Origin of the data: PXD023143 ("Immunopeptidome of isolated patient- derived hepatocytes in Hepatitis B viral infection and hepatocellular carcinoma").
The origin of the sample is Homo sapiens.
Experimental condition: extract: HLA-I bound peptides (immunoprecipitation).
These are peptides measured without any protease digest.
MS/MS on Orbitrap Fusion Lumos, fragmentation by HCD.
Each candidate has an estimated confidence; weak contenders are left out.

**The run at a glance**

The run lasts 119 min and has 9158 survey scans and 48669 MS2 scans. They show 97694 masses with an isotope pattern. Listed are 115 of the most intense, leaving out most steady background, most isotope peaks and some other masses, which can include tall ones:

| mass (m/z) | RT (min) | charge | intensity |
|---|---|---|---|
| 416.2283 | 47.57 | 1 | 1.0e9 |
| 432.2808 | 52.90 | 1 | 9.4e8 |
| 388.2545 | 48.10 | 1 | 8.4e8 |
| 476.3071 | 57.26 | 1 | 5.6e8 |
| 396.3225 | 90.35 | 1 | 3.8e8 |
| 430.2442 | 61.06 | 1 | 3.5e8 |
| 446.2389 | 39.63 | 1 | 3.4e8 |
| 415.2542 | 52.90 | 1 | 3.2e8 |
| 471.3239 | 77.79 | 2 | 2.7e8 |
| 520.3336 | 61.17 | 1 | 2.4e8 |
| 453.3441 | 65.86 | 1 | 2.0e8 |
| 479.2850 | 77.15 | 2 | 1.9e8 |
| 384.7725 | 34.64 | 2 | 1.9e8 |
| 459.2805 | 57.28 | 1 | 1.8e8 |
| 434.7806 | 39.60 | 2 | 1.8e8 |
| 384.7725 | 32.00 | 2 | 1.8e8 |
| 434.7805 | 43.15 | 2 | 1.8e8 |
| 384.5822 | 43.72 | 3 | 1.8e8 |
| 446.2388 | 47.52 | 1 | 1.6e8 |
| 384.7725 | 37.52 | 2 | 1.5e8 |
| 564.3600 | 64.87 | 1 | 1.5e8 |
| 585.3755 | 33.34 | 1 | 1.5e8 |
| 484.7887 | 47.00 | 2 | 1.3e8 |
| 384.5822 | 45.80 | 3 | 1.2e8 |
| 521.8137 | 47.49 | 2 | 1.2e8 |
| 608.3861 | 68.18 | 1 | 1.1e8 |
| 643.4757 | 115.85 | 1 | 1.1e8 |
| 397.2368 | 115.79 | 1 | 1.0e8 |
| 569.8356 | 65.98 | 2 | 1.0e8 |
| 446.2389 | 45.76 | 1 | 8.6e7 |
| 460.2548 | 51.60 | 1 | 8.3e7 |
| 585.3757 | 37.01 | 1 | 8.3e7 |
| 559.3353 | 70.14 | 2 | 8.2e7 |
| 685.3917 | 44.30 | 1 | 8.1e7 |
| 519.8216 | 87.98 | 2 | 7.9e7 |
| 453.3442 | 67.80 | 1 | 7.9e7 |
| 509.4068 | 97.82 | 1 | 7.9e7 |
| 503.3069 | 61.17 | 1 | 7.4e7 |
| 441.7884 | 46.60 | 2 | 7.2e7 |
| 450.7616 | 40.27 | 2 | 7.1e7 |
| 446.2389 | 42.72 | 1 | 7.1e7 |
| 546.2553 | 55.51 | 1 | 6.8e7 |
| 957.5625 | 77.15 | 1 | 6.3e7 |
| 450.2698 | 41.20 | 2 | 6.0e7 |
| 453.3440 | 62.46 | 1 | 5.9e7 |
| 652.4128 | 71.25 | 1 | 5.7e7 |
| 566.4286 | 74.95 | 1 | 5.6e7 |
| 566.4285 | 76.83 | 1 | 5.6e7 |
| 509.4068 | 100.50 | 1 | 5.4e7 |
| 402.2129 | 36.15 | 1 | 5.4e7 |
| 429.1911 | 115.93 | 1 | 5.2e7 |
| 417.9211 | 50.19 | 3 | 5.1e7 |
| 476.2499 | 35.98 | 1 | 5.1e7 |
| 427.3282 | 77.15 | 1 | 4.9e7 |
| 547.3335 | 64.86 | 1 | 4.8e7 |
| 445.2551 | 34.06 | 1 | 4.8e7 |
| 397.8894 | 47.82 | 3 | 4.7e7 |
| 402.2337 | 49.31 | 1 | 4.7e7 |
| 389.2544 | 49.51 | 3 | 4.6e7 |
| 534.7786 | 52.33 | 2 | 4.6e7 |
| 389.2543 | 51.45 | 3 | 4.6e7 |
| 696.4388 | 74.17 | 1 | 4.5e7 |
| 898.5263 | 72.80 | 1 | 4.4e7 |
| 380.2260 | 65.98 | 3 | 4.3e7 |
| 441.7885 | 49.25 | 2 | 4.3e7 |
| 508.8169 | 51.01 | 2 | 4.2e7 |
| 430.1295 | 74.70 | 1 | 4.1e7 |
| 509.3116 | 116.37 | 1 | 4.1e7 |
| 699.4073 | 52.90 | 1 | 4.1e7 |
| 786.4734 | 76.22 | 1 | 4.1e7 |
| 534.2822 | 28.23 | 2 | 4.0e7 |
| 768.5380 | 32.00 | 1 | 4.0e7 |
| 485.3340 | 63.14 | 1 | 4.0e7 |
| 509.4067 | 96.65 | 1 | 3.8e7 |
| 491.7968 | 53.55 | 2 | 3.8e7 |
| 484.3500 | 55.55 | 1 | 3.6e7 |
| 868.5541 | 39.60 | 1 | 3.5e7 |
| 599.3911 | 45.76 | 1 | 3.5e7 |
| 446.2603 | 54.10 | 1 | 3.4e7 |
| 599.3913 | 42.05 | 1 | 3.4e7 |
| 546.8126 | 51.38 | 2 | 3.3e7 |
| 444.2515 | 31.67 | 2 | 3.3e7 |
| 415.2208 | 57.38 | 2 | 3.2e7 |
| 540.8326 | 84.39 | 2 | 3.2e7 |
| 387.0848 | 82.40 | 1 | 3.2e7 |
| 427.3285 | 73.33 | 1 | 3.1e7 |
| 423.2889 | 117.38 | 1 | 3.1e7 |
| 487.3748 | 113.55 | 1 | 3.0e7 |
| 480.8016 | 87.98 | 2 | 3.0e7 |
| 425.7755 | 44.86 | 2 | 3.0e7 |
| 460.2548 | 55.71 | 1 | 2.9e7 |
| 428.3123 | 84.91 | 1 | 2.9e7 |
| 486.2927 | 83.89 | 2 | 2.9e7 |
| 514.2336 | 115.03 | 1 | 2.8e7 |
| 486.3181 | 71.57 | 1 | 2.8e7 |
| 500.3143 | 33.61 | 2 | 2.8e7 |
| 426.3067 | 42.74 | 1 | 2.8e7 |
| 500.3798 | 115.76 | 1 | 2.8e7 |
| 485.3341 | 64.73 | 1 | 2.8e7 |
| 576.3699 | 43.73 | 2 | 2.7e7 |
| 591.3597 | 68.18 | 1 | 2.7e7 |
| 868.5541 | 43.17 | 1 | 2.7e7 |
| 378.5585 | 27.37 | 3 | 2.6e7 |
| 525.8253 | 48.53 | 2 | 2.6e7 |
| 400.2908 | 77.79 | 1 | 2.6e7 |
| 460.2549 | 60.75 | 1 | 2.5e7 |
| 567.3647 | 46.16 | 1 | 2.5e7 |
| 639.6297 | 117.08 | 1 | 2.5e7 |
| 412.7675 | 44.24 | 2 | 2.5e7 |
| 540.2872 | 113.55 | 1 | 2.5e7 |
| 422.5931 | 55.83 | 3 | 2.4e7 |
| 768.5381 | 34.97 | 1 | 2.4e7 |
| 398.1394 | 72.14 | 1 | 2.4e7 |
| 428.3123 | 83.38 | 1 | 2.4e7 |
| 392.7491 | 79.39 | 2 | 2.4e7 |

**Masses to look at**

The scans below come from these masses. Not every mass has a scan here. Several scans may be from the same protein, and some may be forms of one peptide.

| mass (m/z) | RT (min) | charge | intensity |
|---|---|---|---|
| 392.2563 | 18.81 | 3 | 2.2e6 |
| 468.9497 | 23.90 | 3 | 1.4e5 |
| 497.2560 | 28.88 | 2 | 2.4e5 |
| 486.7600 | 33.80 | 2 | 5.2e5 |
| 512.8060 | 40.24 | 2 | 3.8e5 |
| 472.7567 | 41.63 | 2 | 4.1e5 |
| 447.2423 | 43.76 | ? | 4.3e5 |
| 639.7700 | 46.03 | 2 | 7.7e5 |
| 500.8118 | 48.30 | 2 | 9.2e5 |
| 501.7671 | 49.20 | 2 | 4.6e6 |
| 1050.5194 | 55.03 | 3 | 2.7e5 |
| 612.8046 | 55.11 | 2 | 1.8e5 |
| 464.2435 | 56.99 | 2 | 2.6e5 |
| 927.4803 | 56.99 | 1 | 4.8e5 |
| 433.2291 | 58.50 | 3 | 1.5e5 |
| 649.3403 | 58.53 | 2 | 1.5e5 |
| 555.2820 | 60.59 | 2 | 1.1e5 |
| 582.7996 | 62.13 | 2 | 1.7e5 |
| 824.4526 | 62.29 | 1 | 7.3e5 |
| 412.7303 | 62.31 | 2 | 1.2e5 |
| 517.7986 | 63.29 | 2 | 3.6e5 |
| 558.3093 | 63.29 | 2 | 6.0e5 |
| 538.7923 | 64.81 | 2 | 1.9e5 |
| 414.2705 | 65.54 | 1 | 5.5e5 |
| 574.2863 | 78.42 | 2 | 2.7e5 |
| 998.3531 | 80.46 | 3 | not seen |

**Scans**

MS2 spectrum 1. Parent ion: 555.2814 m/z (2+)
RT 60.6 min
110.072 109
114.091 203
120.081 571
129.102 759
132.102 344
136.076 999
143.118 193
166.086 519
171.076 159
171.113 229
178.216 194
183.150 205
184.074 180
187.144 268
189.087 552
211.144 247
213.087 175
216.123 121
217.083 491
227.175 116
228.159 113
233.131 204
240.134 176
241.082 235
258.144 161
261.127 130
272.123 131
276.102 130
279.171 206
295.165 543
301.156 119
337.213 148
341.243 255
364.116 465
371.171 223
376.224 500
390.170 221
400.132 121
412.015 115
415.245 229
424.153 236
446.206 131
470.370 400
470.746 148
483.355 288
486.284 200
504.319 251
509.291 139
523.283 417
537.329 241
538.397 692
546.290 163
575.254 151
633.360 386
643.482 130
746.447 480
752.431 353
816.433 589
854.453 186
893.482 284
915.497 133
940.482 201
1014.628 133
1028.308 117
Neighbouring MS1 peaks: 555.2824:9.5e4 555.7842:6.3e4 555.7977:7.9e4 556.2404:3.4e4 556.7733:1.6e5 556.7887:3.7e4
Annotated peaks:
y1	166.086
y2	279.171
y3	376.224
y4	504.319
y5	633.360
y6	746.447
y7	893.482
b2	217.083
b3	364.116
a2	189.087
parent-CH4SO²⁺	523.283
internal-EM[+15.9949]I	390.170
Imm-F	120.081
Putative peptide: SEM[+15.9949]IEKPLF
Estimated confidence: near certain, 99%

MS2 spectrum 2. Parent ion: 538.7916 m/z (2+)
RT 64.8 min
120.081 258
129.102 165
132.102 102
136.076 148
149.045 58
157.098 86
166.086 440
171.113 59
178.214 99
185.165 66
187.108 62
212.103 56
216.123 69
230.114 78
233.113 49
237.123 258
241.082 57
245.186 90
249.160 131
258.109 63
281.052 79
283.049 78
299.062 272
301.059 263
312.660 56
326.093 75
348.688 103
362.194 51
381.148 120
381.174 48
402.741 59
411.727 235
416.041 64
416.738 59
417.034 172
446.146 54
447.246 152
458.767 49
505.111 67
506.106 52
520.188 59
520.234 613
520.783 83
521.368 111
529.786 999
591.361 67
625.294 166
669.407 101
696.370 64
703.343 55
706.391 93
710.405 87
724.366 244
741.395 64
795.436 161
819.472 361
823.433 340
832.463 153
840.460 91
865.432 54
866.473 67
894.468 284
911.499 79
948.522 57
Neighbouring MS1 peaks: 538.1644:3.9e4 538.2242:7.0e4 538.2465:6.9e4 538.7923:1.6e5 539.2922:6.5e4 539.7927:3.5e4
Annotated peaks:
y1	166.086
y2	237.123
y5	591.361
y6	706.391
y7	819.472
y8	948.522
b2	258.109
b6	741.395
b7	840.460
b8	911.499
b2-NH3	241.082
b5-NH3	625.294
b5-H2O²⁺	312.660
b6-NH3	724.366
b6-H2O²⁺	362.194
b7-NH3	823.433
b7-H2O²⁺	411.727
b8-NH3	894.468
b8-H2O²⁺	447.246
a2	230.114
parent-H2O²⁺	529.786
internal-VA	171.113
Imm-F	120.081
Putative peptide: QELDRVVAF
Estimated confidence: near certain, 99%

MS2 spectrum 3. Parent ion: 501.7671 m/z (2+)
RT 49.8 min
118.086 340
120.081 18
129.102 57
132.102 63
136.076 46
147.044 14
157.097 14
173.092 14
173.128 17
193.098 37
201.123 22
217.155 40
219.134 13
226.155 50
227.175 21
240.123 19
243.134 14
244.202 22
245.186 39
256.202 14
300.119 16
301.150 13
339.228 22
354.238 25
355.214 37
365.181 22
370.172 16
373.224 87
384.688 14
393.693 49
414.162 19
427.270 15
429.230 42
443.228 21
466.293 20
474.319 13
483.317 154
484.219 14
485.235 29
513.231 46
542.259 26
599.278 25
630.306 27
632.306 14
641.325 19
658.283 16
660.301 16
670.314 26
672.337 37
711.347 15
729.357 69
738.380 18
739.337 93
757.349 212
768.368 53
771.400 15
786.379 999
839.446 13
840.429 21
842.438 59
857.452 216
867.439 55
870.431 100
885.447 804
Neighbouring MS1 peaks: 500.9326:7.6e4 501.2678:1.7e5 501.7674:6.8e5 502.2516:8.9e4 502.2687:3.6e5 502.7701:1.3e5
Annotated peaks:
y1	118.086
y2	217.155
y7	630.306
b2	226.155
b3	373.224
b6	672.337
b7	729.357
b7²⁺	365.181
b8	786.379
b8²⁺	393.693
b9	885.447
b9²⁺	443.228
b3-H2O	355.214
b7-H2O	711.347
b8-H2O	768.368
b8-H2O²⁺	384.688
b9-H2O	867.439
a9	857.452
internal-GV-CO	129.102
internal-GV	157.097
internal-PSD	300.119
internal-PSDGG	414.162
internal-PSDGGV	513.231
Imm-F	120.081
Putative peptide: KPFPSDGGVV
Estimated confidence: near certain, 99%

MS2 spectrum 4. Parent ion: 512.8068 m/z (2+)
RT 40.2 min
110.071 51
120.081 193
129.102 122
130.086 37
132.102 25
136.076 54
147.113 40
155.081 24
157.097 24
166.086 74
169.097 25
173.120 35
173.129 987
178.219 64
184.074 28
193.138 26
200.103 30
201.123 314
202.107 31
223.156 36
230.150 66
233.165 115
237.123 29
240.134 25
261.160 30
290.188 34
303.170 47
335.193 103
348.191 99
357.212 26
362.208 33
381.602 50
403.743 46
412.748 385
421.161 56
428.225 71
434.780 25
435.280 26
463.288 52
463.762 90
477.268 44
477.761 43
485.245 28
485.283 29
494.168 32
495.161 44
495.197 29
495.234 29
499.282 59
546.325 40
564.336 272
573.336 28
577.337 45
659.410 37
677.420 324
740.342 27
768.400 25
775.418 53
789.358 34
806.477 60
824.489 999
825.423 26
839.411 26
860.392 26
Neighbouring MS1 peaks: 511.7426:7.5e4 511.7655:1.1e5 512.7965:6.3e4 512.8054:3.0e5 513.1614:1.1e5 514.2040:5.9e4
Annotated peaks:
y1	147.113
y3	335.193
y4	463.288
y5	564.336
y6	677.420
y7	824.489
y7²⁺	412.748
b2	201.123
b3	348.191
y1-H2O	129.102
y1-NH3	130.086
y2-H2O	230.150
y5-H2O	546.325
y6-H2O	659.410
y7-H2O	806.477
y7-H2O²⁺	403.743
a2	173.129
internal-IF-CO	233.165
internal-IF	261.160
internal-FLT	362.208
Imm-F	120.081
Putative peptide: SIFLTKSTK
Estimated confidence: near certain, 99%

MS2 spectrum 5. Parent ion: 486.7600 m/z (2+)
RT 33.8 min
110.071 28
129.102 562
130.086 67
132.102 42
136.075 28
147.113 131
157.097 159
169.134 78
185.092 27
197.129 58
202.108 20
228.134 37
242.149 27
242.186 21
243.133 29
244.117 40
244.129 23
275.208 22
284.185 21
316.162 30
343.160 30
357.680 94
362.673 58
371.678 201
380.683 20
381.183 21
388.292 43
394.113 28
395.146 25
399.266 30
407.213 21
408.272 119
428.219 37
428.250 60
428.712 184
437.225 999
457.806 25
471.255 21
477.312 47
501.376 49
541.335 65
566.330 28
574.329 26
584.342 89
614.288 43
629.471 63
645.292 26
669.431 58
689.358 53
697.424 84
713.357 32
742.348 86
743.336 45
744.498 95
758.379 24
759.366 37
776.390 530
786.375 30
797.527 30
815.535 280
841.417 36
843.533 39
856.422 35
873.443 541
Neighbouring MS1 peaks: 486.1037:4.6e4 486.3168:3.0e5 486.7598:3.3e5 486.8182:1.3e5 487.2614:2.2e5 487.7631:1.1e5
Annotated peaks:
y1	132.102
y5	574.329
y6	689.358
y7	776.390
y8	873.443
y8²⁺	437.225
b2	197.129
b7	713.357
b8	841.417
y2-H2O	242.149
y2-NH3	243.133
y7-H2O	758.379
y7-NH3	759.366
y8-NH3	856.422
y8-H2O²⁺	428.219
y8-NH3²⁺	428.712
a2	169.134
internal-PS	185.092
internal-PSDRGT	614.288
Putative peptide: VPSDRGTQL
Estimated confidence: near certain, 99%
Probably mixed in: GVADKILKK, 2+, precursor 486.32. Ions: y1 147.113, b2 157.097, b3 228.134, y2 275.208, b4 343.160, y3 388.292, b5 471.255, y4 501.376, b6 584.342, y5 629.471, b7 697.424, y6 744.498, y7 815.535

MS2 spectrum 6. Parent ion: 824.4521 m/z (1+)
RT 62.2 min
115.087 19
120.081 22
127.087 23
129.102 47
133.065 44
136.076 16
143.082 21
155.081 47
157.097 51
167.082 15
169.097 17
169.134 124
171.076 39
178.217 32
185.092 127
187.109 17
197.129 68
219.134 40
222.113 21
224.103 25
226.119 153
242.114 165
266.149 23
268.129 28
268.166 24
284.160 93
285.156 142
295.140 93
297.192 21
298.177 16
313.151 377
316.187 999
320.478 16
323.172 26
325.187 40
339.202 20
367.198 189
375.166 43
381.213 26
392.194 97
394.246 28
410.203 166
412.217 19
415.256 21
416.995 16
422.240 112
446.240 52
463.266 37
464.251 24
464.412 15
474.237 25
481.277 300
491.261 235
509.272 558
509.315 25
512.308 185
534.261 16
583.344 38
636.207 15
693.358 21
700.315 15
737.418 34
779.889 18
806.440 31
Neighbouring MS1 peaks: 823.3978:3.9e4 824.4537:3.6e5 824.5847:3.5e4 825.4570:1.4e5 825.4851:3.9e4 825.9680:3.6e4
Annotated peaks:
y2	219.134
y3	316.187
y4	415.256
y5	512.308
y6	583.344
y8	737.418
b2	185.092
b3	242.114
b4	313.151
b5	410.203
b6	509.272
b8	693.358
y3-H2O	298.177
b4-H2O	295.140
b5-H2O	392.194
b6-H2O	491.261
a2	157.097
a4	285.156
a6	481.277
parent-H2O	806.440
internal-PG-CO	127.087
internal-PG	155.081
internal-AP	169.097
internal-PV-CO	169.134
internal-PV	197.129
internal-PGA	226.119
internal-VPS-H2O	266.149
internal-APV	268.166
internal-VPS	284.160
internal-PGAP	323.172
internal-GAPV	325.187
internal-PVPS	381.213
internal-PGAPV	422.240
Putative peptide: SPGAPVPSL
Estimated confidence: near certain, 99%

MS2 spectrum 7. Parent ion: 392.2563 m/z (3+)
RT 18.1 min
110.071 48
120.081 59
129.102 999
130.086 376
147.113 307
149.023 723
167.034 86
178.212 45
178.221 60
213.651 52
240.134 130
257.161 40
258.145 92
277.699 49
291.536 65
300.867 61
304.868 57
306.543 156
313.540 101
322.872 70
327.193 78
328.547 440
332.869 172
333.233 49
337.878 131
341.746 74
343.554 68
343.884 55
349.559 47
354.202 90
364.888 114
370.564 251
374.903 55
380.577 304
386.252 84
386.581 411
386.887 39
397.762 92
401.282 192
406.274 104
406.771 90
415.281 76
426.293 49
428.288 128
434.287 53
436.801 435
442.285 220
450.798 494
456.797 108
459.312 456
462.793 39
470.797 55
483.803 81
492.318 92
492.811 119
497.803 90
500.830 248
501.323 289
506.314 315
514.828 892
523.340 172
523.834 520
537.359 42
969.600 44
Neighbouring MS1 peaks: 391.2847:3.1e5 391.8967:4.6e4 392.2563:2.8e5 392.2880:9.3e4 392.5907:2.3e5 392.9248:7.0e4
Annotated peaks:
y1	147.113
b3	426.293
b3²⁺	213.651
b4²⁺	277.699
b5²⁺	341.746
b6²⁺	415.281
b7²⁺	450.798
b8²⁺	514.828
y1-H2O	129.102
y1-NH3	130.086
y2-H2O	257.161
y2-NH3	258.145
b4-NH3	537.359
b5-NH3²⁺	333.233
b6-H2O²⁺	406.274
b6-NH3²⁺	406.771
b7-NH3²⁺	442.285
b8-NH3²⁺	506.314
parent-H2O³⁺	386.252
parent-NH3³⁺	386.581
Imm-F	120.081
Putative peptide: RLRKKFAQK
Estimated confidence: near certain, 99%

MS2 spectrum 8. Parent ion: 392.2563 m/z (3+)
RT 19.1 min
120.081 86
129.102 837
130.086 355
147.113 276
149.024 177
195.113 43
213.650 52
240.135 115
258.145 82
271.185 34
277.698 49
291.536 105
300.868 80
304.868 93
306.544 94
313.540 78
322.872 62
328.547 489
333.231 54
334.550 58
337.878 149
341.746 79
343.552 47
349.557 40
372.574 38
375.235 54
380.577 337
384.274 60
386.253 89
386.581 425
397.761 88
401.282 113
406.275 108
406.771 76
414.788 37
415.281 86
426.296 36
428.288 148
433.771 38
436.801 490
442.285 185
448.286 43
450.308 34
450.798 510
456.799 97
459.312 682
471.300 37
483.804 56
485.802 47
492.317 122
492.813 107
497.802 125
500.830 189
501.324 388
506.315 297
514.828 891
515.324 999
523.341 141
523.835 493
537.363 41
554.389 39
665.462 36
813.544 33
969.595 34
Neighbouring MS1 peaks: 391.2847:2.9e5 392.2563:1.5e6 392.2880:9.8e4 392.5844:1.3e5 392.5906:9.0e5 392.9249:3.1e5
The same precursor as scan 7. Recurring here: scan 7's b3, b3²⁺, b4²⁺, b5²⁺, b6²⁺, b7²⁺, b8²⁺ and y1.
Annotated peaks:
y1	147.113
y6²⁺	375.235
b3	426.296
b3²⁺	213.650
b4	554.389
b4²⁺	277.698
b5²⁺	341.746
b6²⁺	415.281
b7²⁺	450.798
b8²⁺	514.828
y1-H2O	129.102
y1-NH3	130.086
y2-NH3	258.145
b4-NH3	537.363
b5-NH3	665.462
b5-NH3²⁺	333.231
b6-H2O²⁺	406.275
b6-NH3²⁺	406.771
b7-NH3²⁺	442.285
b8-NH3²⁺	506.315
parent-H2O³⁺	386.253
parent-NH3³⁺	386.581
Imm-F	120.081
Putative peptide: RLRKKFAQK
Estimated confidence: near certain, 99%

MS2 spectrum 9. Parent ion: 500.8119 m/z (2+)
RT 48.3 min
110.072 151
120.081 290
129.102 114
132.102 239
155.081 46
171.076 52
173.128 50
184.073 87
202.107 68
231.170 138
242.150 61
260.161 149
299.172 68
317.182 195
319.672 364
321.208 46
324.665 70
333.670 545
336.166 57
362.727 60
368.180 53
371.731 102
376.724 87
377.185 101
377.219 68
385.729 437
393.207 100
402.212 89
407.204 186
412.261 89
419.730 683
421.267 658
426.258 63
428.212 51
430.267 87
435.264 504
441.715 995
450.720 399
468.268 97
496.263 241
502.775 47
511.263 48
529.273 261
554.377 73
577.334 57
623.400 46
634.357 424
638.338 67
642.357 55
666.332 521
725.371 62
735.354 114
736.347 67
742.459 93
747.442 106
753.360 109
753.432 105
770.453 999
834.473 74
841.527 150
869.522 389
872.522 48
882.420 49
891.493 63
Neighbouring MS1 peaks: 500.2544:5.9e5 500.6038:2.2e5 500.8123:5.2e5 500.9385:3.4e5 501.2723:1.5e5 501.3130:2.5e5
Annotated peaks:
y1	132.102
y2	231.170
y8	872.522
b5	554.377
b6²⁺	321.208
b7	770.453
b7²⁺	385.729
b8	869.522
b8²⁺	435.264
b6-H2O	623.400
b7-NH3	753.432
b7-H2O²⁺	376.724
b7-NH3²⁺	377.219
b8-H2O²⁺	426.258
a7	742.459
a8	841.527
Putative peptide: KVRGISEVL
Estimated confidence: very likely, 90%

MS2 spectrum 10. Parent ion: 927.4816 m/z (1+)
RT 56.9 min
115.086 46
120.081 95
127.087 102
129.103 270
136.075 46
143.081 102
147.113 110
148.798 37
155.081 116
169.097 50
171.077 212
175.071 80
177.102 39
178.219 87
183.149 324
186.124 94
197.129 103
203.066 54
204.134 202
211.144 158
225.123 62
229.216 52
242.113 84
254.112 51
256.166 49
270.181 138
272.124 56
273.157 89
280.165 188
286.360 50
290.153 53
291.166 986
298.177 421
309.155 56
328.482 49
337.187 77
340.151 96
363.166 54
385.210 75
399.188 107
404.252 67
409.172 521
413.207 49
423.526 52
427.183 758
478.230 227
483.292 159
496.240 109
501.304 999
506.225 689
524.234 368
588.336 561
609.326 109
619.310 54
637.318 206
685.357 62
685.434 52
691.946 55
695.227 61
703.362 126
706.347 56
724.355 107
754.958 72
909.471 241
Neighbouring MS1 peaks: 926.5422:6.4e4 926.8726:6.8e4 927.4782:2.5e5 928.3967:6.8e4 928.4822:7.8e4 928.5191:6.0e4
Annotated peaks:
y1	147.113
y2	204.134
y3	291.166
y4	404.252
y5	501.304
y6	588.336
y7	703.362
b2	225.123
b3	340.151
b4	427.183
b5	524.234
b6	637.318
b7	724.355
y1-H2O	129.103
y2-H2O	186.124
y3-H2O	273.157
y5-H2O	483.292
y7-H2O	685.357
b4-H2O	409.172
b5-H2O	506.225
b6-H2O	619.310
b7-H2O	706.347
a2	197.129
a4	399.188
a5	496.240
a6	609.326
parent-H2O	909.471
internal-DS-CO	175.071
internal-PL-CO	183.149
internal-DS	203.066
internal-PL	211.144
internal-SPL-H2O	280.165
internal-SPL	298.177
internal-SPLS	385.210
Putative peptide: [-17.0265]-QIDSPLSGK
Estimated confidence: near certain, 99%

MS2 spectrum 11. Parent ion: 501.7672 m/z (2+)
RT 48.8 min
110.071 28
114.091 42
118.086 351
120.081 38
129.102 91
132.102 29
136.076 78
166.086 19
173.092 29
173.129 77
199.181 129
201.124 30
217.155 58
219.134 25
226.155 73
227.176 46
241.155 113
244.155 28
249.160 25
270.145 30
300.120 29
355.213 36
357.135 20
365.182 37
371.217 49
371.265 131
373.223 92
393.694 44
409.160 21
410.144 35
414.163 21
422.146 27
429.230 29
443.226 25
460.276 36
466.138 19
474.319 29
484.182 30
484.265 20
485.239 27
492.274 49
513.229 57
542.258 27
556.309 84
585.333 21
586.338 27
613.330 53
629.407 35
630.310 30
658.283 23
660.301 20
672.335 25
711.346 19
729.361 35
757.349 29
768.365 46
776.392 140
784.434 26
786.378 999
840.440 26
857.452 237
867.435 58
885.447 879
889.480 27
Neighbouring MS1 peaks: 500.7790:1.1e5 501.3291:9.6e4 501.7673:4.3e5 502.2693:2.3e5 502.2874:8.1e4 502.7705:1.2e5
Same precursor as scan 3. The peaks in common include scan 3's b7²⁺, b8, b8²⁺, b9, b9²⁺, y1, y2 and y7.
Annotated peaks:
y1	118.086
y2	217.155
y7	630.310
b2	226.155
b3	373.223
b6	672.335
b7	729.361
b7²⁺	365.182
b8	786.378
b8²⁺	393.694
b9	885.447
b9²⁺	443.226
b3-H2O	355.213
b7-H2O	711.346
b8-H2O	768.365
b9-H2O	867.435
a9	857.452
internal-PSD	300.120
internal-PSDGG	414.163
internal-PSDGGV	513.229
Imm-F	120.081
Putative peptide: KPFPSDGGVV
Estimated confidence: near certain, 99%

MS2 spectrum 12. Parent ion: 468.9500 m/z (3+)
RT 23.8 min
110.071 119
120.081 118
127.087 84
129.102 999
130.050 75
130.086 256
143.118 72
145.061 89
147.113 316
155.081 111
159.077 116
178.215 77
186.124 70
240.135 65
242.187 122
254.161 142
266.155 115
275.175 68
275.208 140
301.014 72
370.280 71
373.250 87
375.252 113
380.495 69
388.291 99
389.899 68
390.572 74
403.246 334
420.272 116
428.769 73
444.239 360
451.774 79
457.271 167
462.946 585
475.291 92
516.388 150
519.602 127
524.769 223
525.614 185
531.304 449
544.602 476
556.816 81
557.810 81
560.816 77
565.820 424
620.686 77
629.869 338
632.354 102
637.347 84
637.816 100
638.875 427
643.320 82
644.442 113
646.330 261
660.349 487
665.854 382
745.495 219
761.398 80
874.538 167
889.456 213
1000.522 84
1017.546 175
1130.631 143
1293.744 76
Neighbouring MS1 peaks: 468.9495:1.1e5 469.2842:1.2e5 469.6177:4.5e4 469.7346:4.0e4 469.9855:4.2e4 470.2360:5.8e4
Annotated peaks:
y1	147.113
y2	275.208
y3	388.291
y4	516.388
y5	644.442
y6	745.495
y6²⁺	373.250
y7	874.538
b3	403.246
b4	531.304
b4²⁺	266.155
b5	660.349
b6	761.398
b7	889.456
b8	1017.546
b9	1130.631
b9²⁺	565.820
b10²⁺	629.869
y1-H2O	129.102
y1-NH3	130.086
y3-H2O	370.280
y7-H2O²⁺	428.769
b2-NH3²⁺	120.081
b5-NH3	643.320
b8-NH3	1000.522
b9-H2O²⁺	556.816
a3	375.252
a5	632.354
parent-H2O³⁺	462.946
internal-KL	242.187
Putative peptide: RVFQETQKLKK
Estimated confidence: near certain, 99%

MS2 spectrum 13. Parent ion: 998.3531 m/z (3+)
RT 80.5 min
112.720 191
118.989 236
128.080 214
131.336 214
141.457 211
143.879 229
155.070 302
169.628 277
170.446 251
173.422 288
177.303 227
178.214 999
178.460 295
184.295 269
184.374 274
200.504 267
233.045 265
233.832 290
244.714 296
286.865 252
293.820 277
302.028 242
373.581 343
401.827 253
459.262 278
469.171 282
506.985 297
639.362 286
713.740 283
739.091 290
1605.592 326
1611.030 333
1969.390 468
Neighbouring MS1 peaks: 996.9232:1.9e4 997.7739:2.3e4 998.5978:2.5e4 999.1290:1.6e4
Annotated peaks: no ion series assigned
Putative peptide: no confident match

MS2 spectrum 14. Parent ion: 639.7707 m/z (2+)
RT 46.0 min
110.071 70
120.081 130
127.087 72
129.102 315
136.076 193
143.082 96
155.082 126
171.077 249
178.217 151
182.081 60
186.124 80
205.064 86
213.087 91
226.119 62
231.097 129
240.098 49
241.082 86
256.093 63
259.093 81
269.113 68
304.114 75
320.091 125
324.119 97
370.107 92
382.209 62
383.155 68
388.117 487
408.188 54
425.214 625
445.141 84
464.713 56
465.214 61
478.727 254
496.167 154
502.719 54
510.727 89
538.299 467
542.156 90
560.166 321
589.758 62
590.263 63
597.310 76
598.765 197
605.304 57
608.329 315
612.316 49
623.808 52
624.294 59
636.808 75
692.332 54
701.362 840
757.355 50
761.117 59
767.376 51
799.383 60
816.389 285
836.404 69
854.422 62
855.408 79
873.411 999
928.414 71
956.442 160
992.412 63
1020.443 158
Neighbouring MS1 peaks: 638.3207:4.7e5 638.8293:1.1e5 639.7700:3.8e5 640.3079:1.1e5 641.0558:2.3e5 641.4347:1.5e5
Annotated peaks:
y1	182.081
y2	269.113
y3	425.214
y4	538.299
y5	701.362
y6	816.389
y7	873.411
y8	1020.443
y8²⁺	510.727
b2	259.093
y3-NH3	408.188
y7-H2O	855.408
y8-CH4SO	956.442
y8-CH4SO²⁺	478.727
b2-H2O	241.082
b3-H2O	388.117
b4-H2O	445.141
b5-H2O	560.166
b8-H2O	992.412
a2	231.097
internal-M[+15.9949]G	205.064
internal-M[+15.9949]GD	320.091
Imm-Y	136.076
Putative peptide: EEM[+15.9949]GDYIRSY
Estimated confidence: near certain, 99%

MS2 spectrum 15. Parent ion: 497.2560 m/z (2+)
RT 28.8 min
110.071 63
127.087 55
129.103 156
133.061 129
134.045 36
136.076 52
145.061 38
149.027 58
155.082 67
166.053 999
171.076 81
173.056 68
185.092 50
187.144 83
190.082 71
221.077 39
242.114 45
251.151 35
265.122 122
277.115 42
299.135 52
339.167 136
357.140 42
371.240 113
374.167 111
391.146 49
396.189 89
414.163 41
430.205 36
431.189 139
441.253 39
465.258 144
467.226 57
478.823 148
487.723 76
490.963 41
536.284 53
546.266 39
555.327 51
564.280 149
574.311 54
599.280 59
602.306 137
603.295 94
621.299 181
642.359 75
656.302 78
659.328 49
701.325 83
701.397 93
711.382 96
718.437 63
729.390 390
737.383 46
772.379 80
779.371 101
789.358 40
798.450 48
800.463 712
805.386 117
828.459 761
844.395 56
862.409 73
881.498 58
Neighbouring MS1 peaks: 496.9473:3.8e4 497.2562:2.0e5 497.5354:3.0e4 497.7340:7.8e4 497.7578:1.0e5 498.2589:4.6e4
Annotated peaks:
y1	166.053
y2	265.122
y7	779.371
b3	371.240
b5	555.327
b6	642.359
b7	729.390
b8	828.459
b7-H2O	711.382
a2	187.144
a7	701.397
a8	800.463
parent-CH4SO²⁺	465.258
Putative peptide: TIRPSSSVM[+15.9949]
Estimated confidence: near certain, 99%

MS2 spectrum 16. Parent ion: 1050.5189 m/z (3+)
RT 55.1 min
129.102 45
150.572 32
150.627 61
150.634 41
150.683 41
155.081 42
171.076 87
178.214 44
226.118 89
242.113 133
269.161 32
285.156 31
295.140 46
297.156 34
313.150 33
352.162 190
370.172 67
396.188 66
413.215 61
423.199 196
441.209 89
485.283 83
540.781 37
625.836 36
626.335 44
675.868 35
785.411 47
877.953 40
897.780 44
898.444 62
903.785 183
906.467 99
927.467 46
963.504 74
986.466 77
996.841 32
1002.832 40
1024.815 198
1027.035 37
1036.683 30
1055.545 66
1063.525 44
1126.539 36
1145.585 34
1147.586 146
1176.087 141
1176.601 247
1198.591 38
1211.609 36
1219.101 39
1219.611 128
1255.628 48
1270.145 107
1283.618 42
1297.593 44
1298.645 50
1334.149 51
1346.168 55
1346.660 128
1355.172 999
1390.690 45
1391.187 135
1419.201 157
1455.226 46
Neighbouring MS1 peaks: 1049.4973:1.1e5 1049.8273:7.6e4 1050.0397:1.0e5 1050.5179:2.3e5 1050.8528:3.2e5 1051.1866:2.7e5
Annotated peaks: no ion series assigned
Putative peptide: none found

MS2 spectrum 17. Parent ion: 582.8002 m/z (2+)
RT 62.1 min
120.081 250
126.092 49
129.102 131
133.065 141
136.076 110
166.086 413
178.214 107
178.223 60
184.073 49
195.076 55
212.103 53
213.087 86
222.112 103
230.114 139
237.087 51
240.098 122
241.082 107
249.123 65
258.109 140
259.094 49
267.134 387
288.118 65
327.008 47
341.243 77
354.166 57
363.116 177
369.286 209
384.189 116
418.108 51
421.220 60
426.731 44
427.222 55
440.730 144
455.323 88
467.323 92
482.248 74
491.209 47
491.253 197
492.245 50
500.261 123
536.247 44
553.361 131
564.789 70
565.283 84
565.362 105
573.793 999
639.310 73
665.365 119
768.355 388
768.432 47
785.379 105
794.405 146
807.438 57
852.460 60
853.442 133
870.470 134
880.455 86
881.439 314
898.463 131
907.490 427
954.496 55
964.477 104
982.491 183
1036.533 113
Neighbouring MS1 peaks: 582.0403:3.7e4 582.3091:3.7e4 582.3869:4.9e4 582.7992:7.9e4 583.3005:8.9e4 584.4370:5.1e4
Annotated peaks:
y1	166.086
y2	267.134
y5	665.365
y6	794.405
y7	907.490
y8	1036.533
b2	258.109
b6	785.379
b7	898.463
b8²⁺	500.261
y2-H2O	249.123
y4-H2O	491.253
b2-H2O	240.098
b2-NH3	241.082
b3-NH3	354.166
b5-NH3	639.310
b6-NH3	768.355
b6-H2O²⁺	384.189
b7-H2O	880.455
b7-NH3	881.439
b7-H2O²⁺	440.730
b8-NH3	982.491
a2	230.114
a7	870.470
parent-H2O²⁺	573.793
Imm-F	120.081
Putative peptide: QELEREITF
Estimated confidence: near certain, 99%

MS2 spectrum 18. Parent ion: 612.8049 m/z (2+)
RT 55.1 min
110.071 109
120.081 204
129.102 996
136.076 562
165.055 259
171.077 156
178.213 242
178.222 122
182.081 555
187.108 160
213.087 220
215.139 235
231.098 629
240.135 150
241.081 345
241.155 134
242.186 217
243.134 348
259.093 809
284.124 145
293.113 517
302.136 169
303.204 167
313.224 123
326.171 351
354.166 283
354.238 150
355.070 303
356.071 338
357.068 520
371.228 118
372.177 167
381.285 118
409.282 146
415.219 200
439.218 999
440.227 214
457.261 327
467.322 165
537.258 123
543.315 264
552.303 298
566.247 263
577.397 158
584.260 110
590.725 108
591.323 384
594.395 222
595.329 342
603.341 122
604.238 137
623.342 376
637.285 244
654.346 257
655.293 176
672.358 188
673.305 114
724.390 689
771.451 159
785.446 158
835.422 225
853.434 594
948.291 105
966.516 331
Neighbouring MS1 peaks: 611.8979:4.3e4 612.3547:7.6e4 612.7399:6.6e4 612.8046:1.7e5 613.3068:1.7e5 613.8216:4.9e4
Annotated peaks:
y1	182.081
y3	439.218
y4	552.303
y5	623.342
y6	724.390
y7	853.434
y8	966.516
b2	259.093
b3	372.177
b6	673.305
y2-H2O	293.113
y7-H2O	835.422
b2-H2O	241.081
b3-H2O	354.166
b5-H2O	584.260
b6-H2O	655.293
a2	231.098
internal-EI-CO	215.139
internal-IK	242.186
internal-EI	243.134
internal-ETA-H2O	284.124
internal-ETA	302.136
internal-AIK	313.224
internal-IKE	371.228
internal-IETA	415.219
Imm-Y	136.076
Putative peptide: EEIETAIKEY
Estimated confidence: near certain, 99%

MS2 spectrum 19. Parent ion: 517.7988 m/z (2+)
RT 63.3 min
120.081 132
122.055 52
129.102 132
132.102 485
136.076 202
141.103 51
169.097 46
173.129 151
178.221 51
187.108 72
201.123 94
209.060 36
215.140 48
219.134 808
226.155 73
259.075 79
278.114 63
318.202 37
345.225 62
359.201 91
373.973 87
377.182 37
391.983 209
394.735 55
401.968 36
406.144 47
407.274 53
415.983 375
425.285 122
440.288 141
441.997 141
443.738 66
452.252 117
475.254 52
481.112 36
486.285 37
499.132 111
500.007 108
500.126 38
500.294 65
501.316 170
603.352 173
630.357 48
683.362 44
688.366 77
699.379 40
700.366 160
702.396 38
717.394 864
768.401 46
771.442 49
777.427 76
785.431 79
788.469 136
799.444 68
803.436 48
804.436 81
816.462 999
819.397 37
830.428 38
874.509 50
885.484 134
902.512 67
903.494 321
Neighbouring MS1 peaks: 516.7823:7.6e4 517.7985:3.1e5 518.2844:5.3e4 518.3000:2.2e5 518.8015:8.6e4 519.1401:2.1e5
Annotated peaks:
y1	132.102
y2	219.134
y3	318.202
b2	226.155
b4	440.288
b5	603.352
b6	717.394
b6²⁺	359.201
b7	816.462
b8	903.494
b8²⁺	452.252
y2-H2O	201.123
b6-H2O	699.379
b6-NH3	700.366
b7-NH3	799.444
b8-H2O	885.484
b8-NH3²⁺	443.738
a7	788.469
internal-VS-H2O	169.097
internal-VS	187.108
internal-TL	215.140
internal-YN	278.114
internal-YNV	377.182
internal-PTLY	475.254
internal-PTLYNV	688.366
Imm-Y	136.076
Putative peptide: KPTLYNVSL
Estimated confidence: near certain, 99%

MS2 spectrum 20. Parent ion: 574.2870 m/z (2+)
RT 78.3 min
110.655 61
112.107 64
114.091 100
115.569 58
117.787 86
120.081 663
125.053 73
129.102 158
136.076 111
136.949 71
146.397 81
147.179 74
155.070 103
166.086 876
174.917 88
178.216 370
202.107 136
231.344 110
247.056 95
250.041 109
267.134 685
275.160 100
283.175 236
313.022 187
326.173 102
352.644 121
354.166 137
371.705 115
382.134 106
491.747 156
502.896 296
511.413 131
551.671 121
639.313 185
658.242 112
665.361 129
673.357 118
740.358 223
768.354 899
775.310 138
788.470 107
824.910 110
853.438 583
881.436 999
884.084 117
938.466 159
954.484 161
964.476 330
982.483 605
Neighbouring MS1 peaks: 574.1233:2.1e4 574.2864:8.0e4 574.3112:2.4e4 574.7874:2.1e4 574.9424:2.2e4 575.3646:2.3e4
Compared with scan 17, the neutral mass is about 17.03 Da lighter. The peaks in common include scan 17's y1, y2 and y5. Shifted by that mass, divided by the ion's charge: that scan's b6 to 768.354, b7 to 881.436, b8²⁺ to 491.747.
Annotated peaks:
y1	166.086
y2	267.134
y5	665.361
b3	354.166
b5	639.313
b6	768.354
b7	881.436
b8	982.483
b8²⁺	491.747
b8-H2O	964.476
a3	326.173
a6	740.358
a7	853.438
Imm-F	120.081
Putative peptide: [-17.0265]-QELEREITF
Estimated confidence: near certain, 99%

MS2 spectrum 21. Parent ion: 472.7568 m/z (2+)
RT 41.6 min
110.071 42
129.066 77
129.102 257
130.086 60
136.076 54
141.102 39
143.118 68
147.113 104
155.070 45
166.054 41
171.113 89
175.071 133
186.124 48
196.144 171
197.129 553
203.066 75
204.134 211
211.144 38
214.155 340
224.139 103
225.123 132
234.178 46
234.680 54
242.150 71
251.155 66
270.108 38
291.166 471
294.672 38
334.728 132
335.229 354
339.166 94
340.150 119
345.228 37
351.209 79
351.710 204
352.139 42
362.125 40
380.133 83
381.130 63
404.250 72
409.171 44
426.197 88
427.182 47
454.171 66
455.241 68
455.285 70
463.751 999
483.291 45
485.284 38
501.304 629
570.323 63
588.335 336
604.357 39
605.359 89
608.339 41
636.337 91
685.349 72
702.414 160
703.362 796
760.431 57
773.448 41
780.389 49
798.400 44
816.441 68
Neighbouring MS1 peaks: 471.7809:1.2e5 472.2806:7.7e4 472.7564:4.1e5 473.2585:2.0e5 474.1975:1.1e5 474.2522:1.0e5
Compared with scan 10, the neutral mass is about 17.02 Da heavier. The peaks in common include that scan's y1, y2, y3, y4, y5, y6 and y7. Moved by the same mass: that scan's b2 to 242.150.
Annotated peaks:
y1	147.113
y2	204.134
y3	291.166
y4	404.250
y5	501.304
y5²⁺	251.155
y6	588.335
y6²⁺	294.672
y7	703.362
y8	816.441
b2	242.150
b8	798.400
y1-H2O	129.102
y1-NH3	130.086
y2-H2O	186.124
y5-H2O	483.291
y6-H2O	570.323
y7-H2O	685.349
b2-H2O	224.139
b2-NH3	225.123
b3-H2O	339.166
b3-NH3	340.150
b4-H2O	426.197
b4-NH3	427.182
b6-H2O	636.337
b8-H2O	780.389
a2	214.155
parent-H2O²⁺	463.751
internal-DS-CO	175.071
internal-DS	203.066
internal-PL	211.144
Putative peptide: QIDSPLSGK
Estimated confidence: near certain, 99%

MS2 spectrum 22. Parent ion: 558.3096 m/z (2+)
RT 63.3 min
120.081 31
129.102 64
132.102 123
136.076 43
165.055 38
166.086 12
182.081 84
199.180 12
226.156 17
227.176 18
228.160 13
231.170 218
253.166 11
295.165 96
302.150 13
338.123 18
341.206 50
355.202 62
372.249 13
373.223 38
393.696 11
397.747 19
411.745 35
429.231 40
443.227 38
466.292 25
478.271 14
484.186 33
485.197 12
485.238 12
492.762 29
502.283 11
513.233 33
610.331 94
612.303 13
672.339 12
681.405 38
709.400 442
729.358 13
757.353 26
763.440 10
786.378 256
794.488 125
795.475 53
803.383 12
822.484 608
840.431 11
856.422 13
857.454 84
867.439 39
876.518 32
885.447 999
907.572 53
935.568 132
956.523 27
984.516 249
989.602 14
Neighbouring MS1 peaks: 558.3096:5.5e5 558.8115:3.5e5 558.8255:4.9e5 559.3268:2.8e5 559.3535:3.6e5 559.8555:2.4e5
Against scan 11, this peptide measures about 113.08 Da heavier. The peaks in common include scan 11's b2, b3, b6, b7, b8, b8²⁺, b9 and b9²⁺. Moved by the same mass: that scan's y1 to 231.170 (y2 here).
Annotated peaks:
y1	132.102
y2	231.170
b2	226.156
b3	373.223
b6	672.339
b7	729.358
b8	786.378
b8²⁺	393.696
b9	885.447
b9²⁺	443.227
b10	984.516
b10²⁺	492.762
b9-H2O	867.439
a9	857.454
a10	956.523
internal-PSDGGV	513.233
Imm-F	120.081
Putative peptide: KPFPSDGGVVL
Estimated confidence: near certain, 99%

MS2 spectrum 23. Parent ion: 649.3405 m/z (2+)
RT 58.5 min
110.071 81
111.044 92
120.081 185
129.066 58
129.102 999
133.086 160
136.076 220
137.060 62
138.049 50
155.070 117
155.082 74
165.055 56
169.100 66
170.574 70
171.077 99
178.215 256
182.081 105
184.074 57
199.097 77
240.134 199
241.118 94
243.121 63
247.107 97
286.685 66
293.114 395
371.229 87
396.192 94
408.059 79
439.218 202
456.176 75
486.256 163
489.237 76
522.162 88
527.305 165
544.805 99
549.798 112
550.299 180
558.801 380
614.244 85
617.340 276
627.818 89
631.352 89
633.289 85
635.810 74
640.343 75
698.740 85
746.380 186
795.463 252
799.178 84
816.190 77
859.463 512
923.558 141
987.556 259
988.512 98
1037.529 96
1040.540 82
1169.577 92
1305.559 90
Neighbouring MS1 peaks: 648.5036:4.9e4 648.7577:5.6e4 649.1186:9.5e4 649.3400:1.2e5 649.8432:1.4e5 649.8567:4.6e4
Annotated peaks:
y1	182.081
y3	439.218
y8	1040.540
y9	1169.577
b3	371.229
b4	486.256
b5	633.289
b6	746.380
b7	859.463
b8	987.556
b9²⁺	558.801
y2-H2O	293.114
b2-H2O	240.134
b2-NH3	241.118
b7-CH4SO	795.463
b8-CH4SO	923.558
b9-H2O²⁺	549.798
parent-CH4SO²⁺	617.340
parent-H2O²⁺	640.343
internal-IDM[+15.9949]L	489.237
Imm-Y	136.076
Putative peptide: KEIDM[+15.9949]LLKEY
Estimated confidence: near certain, 99%

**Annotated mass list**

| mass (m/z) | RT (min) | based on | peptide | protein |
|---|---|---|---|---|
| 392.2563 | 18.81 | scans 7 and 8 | RLRKKFAQK | RPL7 |
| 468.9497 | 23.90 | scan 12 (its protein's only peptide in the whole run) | RVFQETQKLKK | MRPS15 (rests on one peptide) |
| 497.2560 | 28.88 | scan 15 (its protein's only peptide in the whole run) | TIRPSSSVM[+15.9949] | TINAGL1 (rests on one peptide) |
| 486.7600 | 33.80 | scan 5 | VPSDRGTQL | HSPG2 |
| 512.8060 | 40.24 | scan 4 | SIFLTKSTK | Immunoglobulin mu heavy chain (P0DOX6) (or a close relative) |
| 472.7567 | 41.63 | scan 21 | QIDSPLSGK | VCAM1 |
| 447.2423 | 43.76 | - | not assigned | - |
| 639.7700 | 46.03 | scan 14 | EEM[+15.9949]GDYIRSY | CCDC93 |
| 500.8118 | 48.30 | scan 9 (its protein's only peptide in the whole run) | KVRGISEVL | MFN2 (rests on one peptide) |
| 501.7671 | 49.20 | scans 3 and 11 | KPFPSDGGVV | EMILIN2 |
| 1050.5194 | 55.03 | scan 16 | not assigned | - |
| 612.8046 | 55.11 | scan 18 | EEIETAIKEY | FEZ2 |
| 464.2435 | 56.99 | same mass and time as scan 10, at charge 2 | [-17.0265]-QIDSPLSGK | VCAM1 |
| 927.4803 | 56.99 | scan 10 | [-17.0265]-QIDSPLSGK | VCAM1 |
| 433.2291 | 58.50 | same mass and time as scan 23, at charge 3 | KEIDM[+15.9949]LLKEY | PDCD4 |
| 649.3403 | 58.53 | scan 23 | KEIDM[+15.9949]LLKEY | PDCD4 |
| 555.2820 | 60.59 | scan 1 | SEM[+15.9949]IEKPLF | ZNF106 |
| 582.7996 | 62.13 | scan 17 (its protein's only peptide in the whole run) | QELEREITF | DPY19L4 (rests on one peptide) |
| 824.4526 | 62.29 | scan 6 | SPGAPVPSL | EMILIN2 |
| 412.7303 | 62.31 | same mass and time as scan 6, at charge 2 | SPGAPVPSL | EMILIN2 |
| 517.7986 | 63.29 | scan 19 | KPTLYNVSL | Immunoglobulin mu heavy chain (P0DOX6) |
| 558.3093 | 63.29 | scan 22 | KPFPSDGGVVL | EMILIN2 |
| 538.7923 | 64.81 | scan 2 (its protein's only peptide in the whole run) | QELDRVVAF | RENBP (rests on one peptide) |
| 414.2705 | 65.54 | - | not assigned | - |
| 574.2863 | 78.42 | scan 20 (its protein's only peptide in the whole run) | [-17.0265]-QELEREITF | DPY19L4 (rests on one peptide) |
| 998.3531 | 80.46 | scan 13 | not assigned | - |

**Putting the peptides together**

- Scans 3, 6, 11 and 22: 3 peptides of EMILIN-2 (EMILIN2, Q9BXX0). These scans cover residues 897-905 and 915-925 of its 1053 residues.
- Scans 4 and 19: 2 peptides of Immunoglobulin mu heavy chain (P0DOX6). These scans cover residues 356-364 and 558-566 of its 576 residues. 1 of the peptides could also come from a close relative.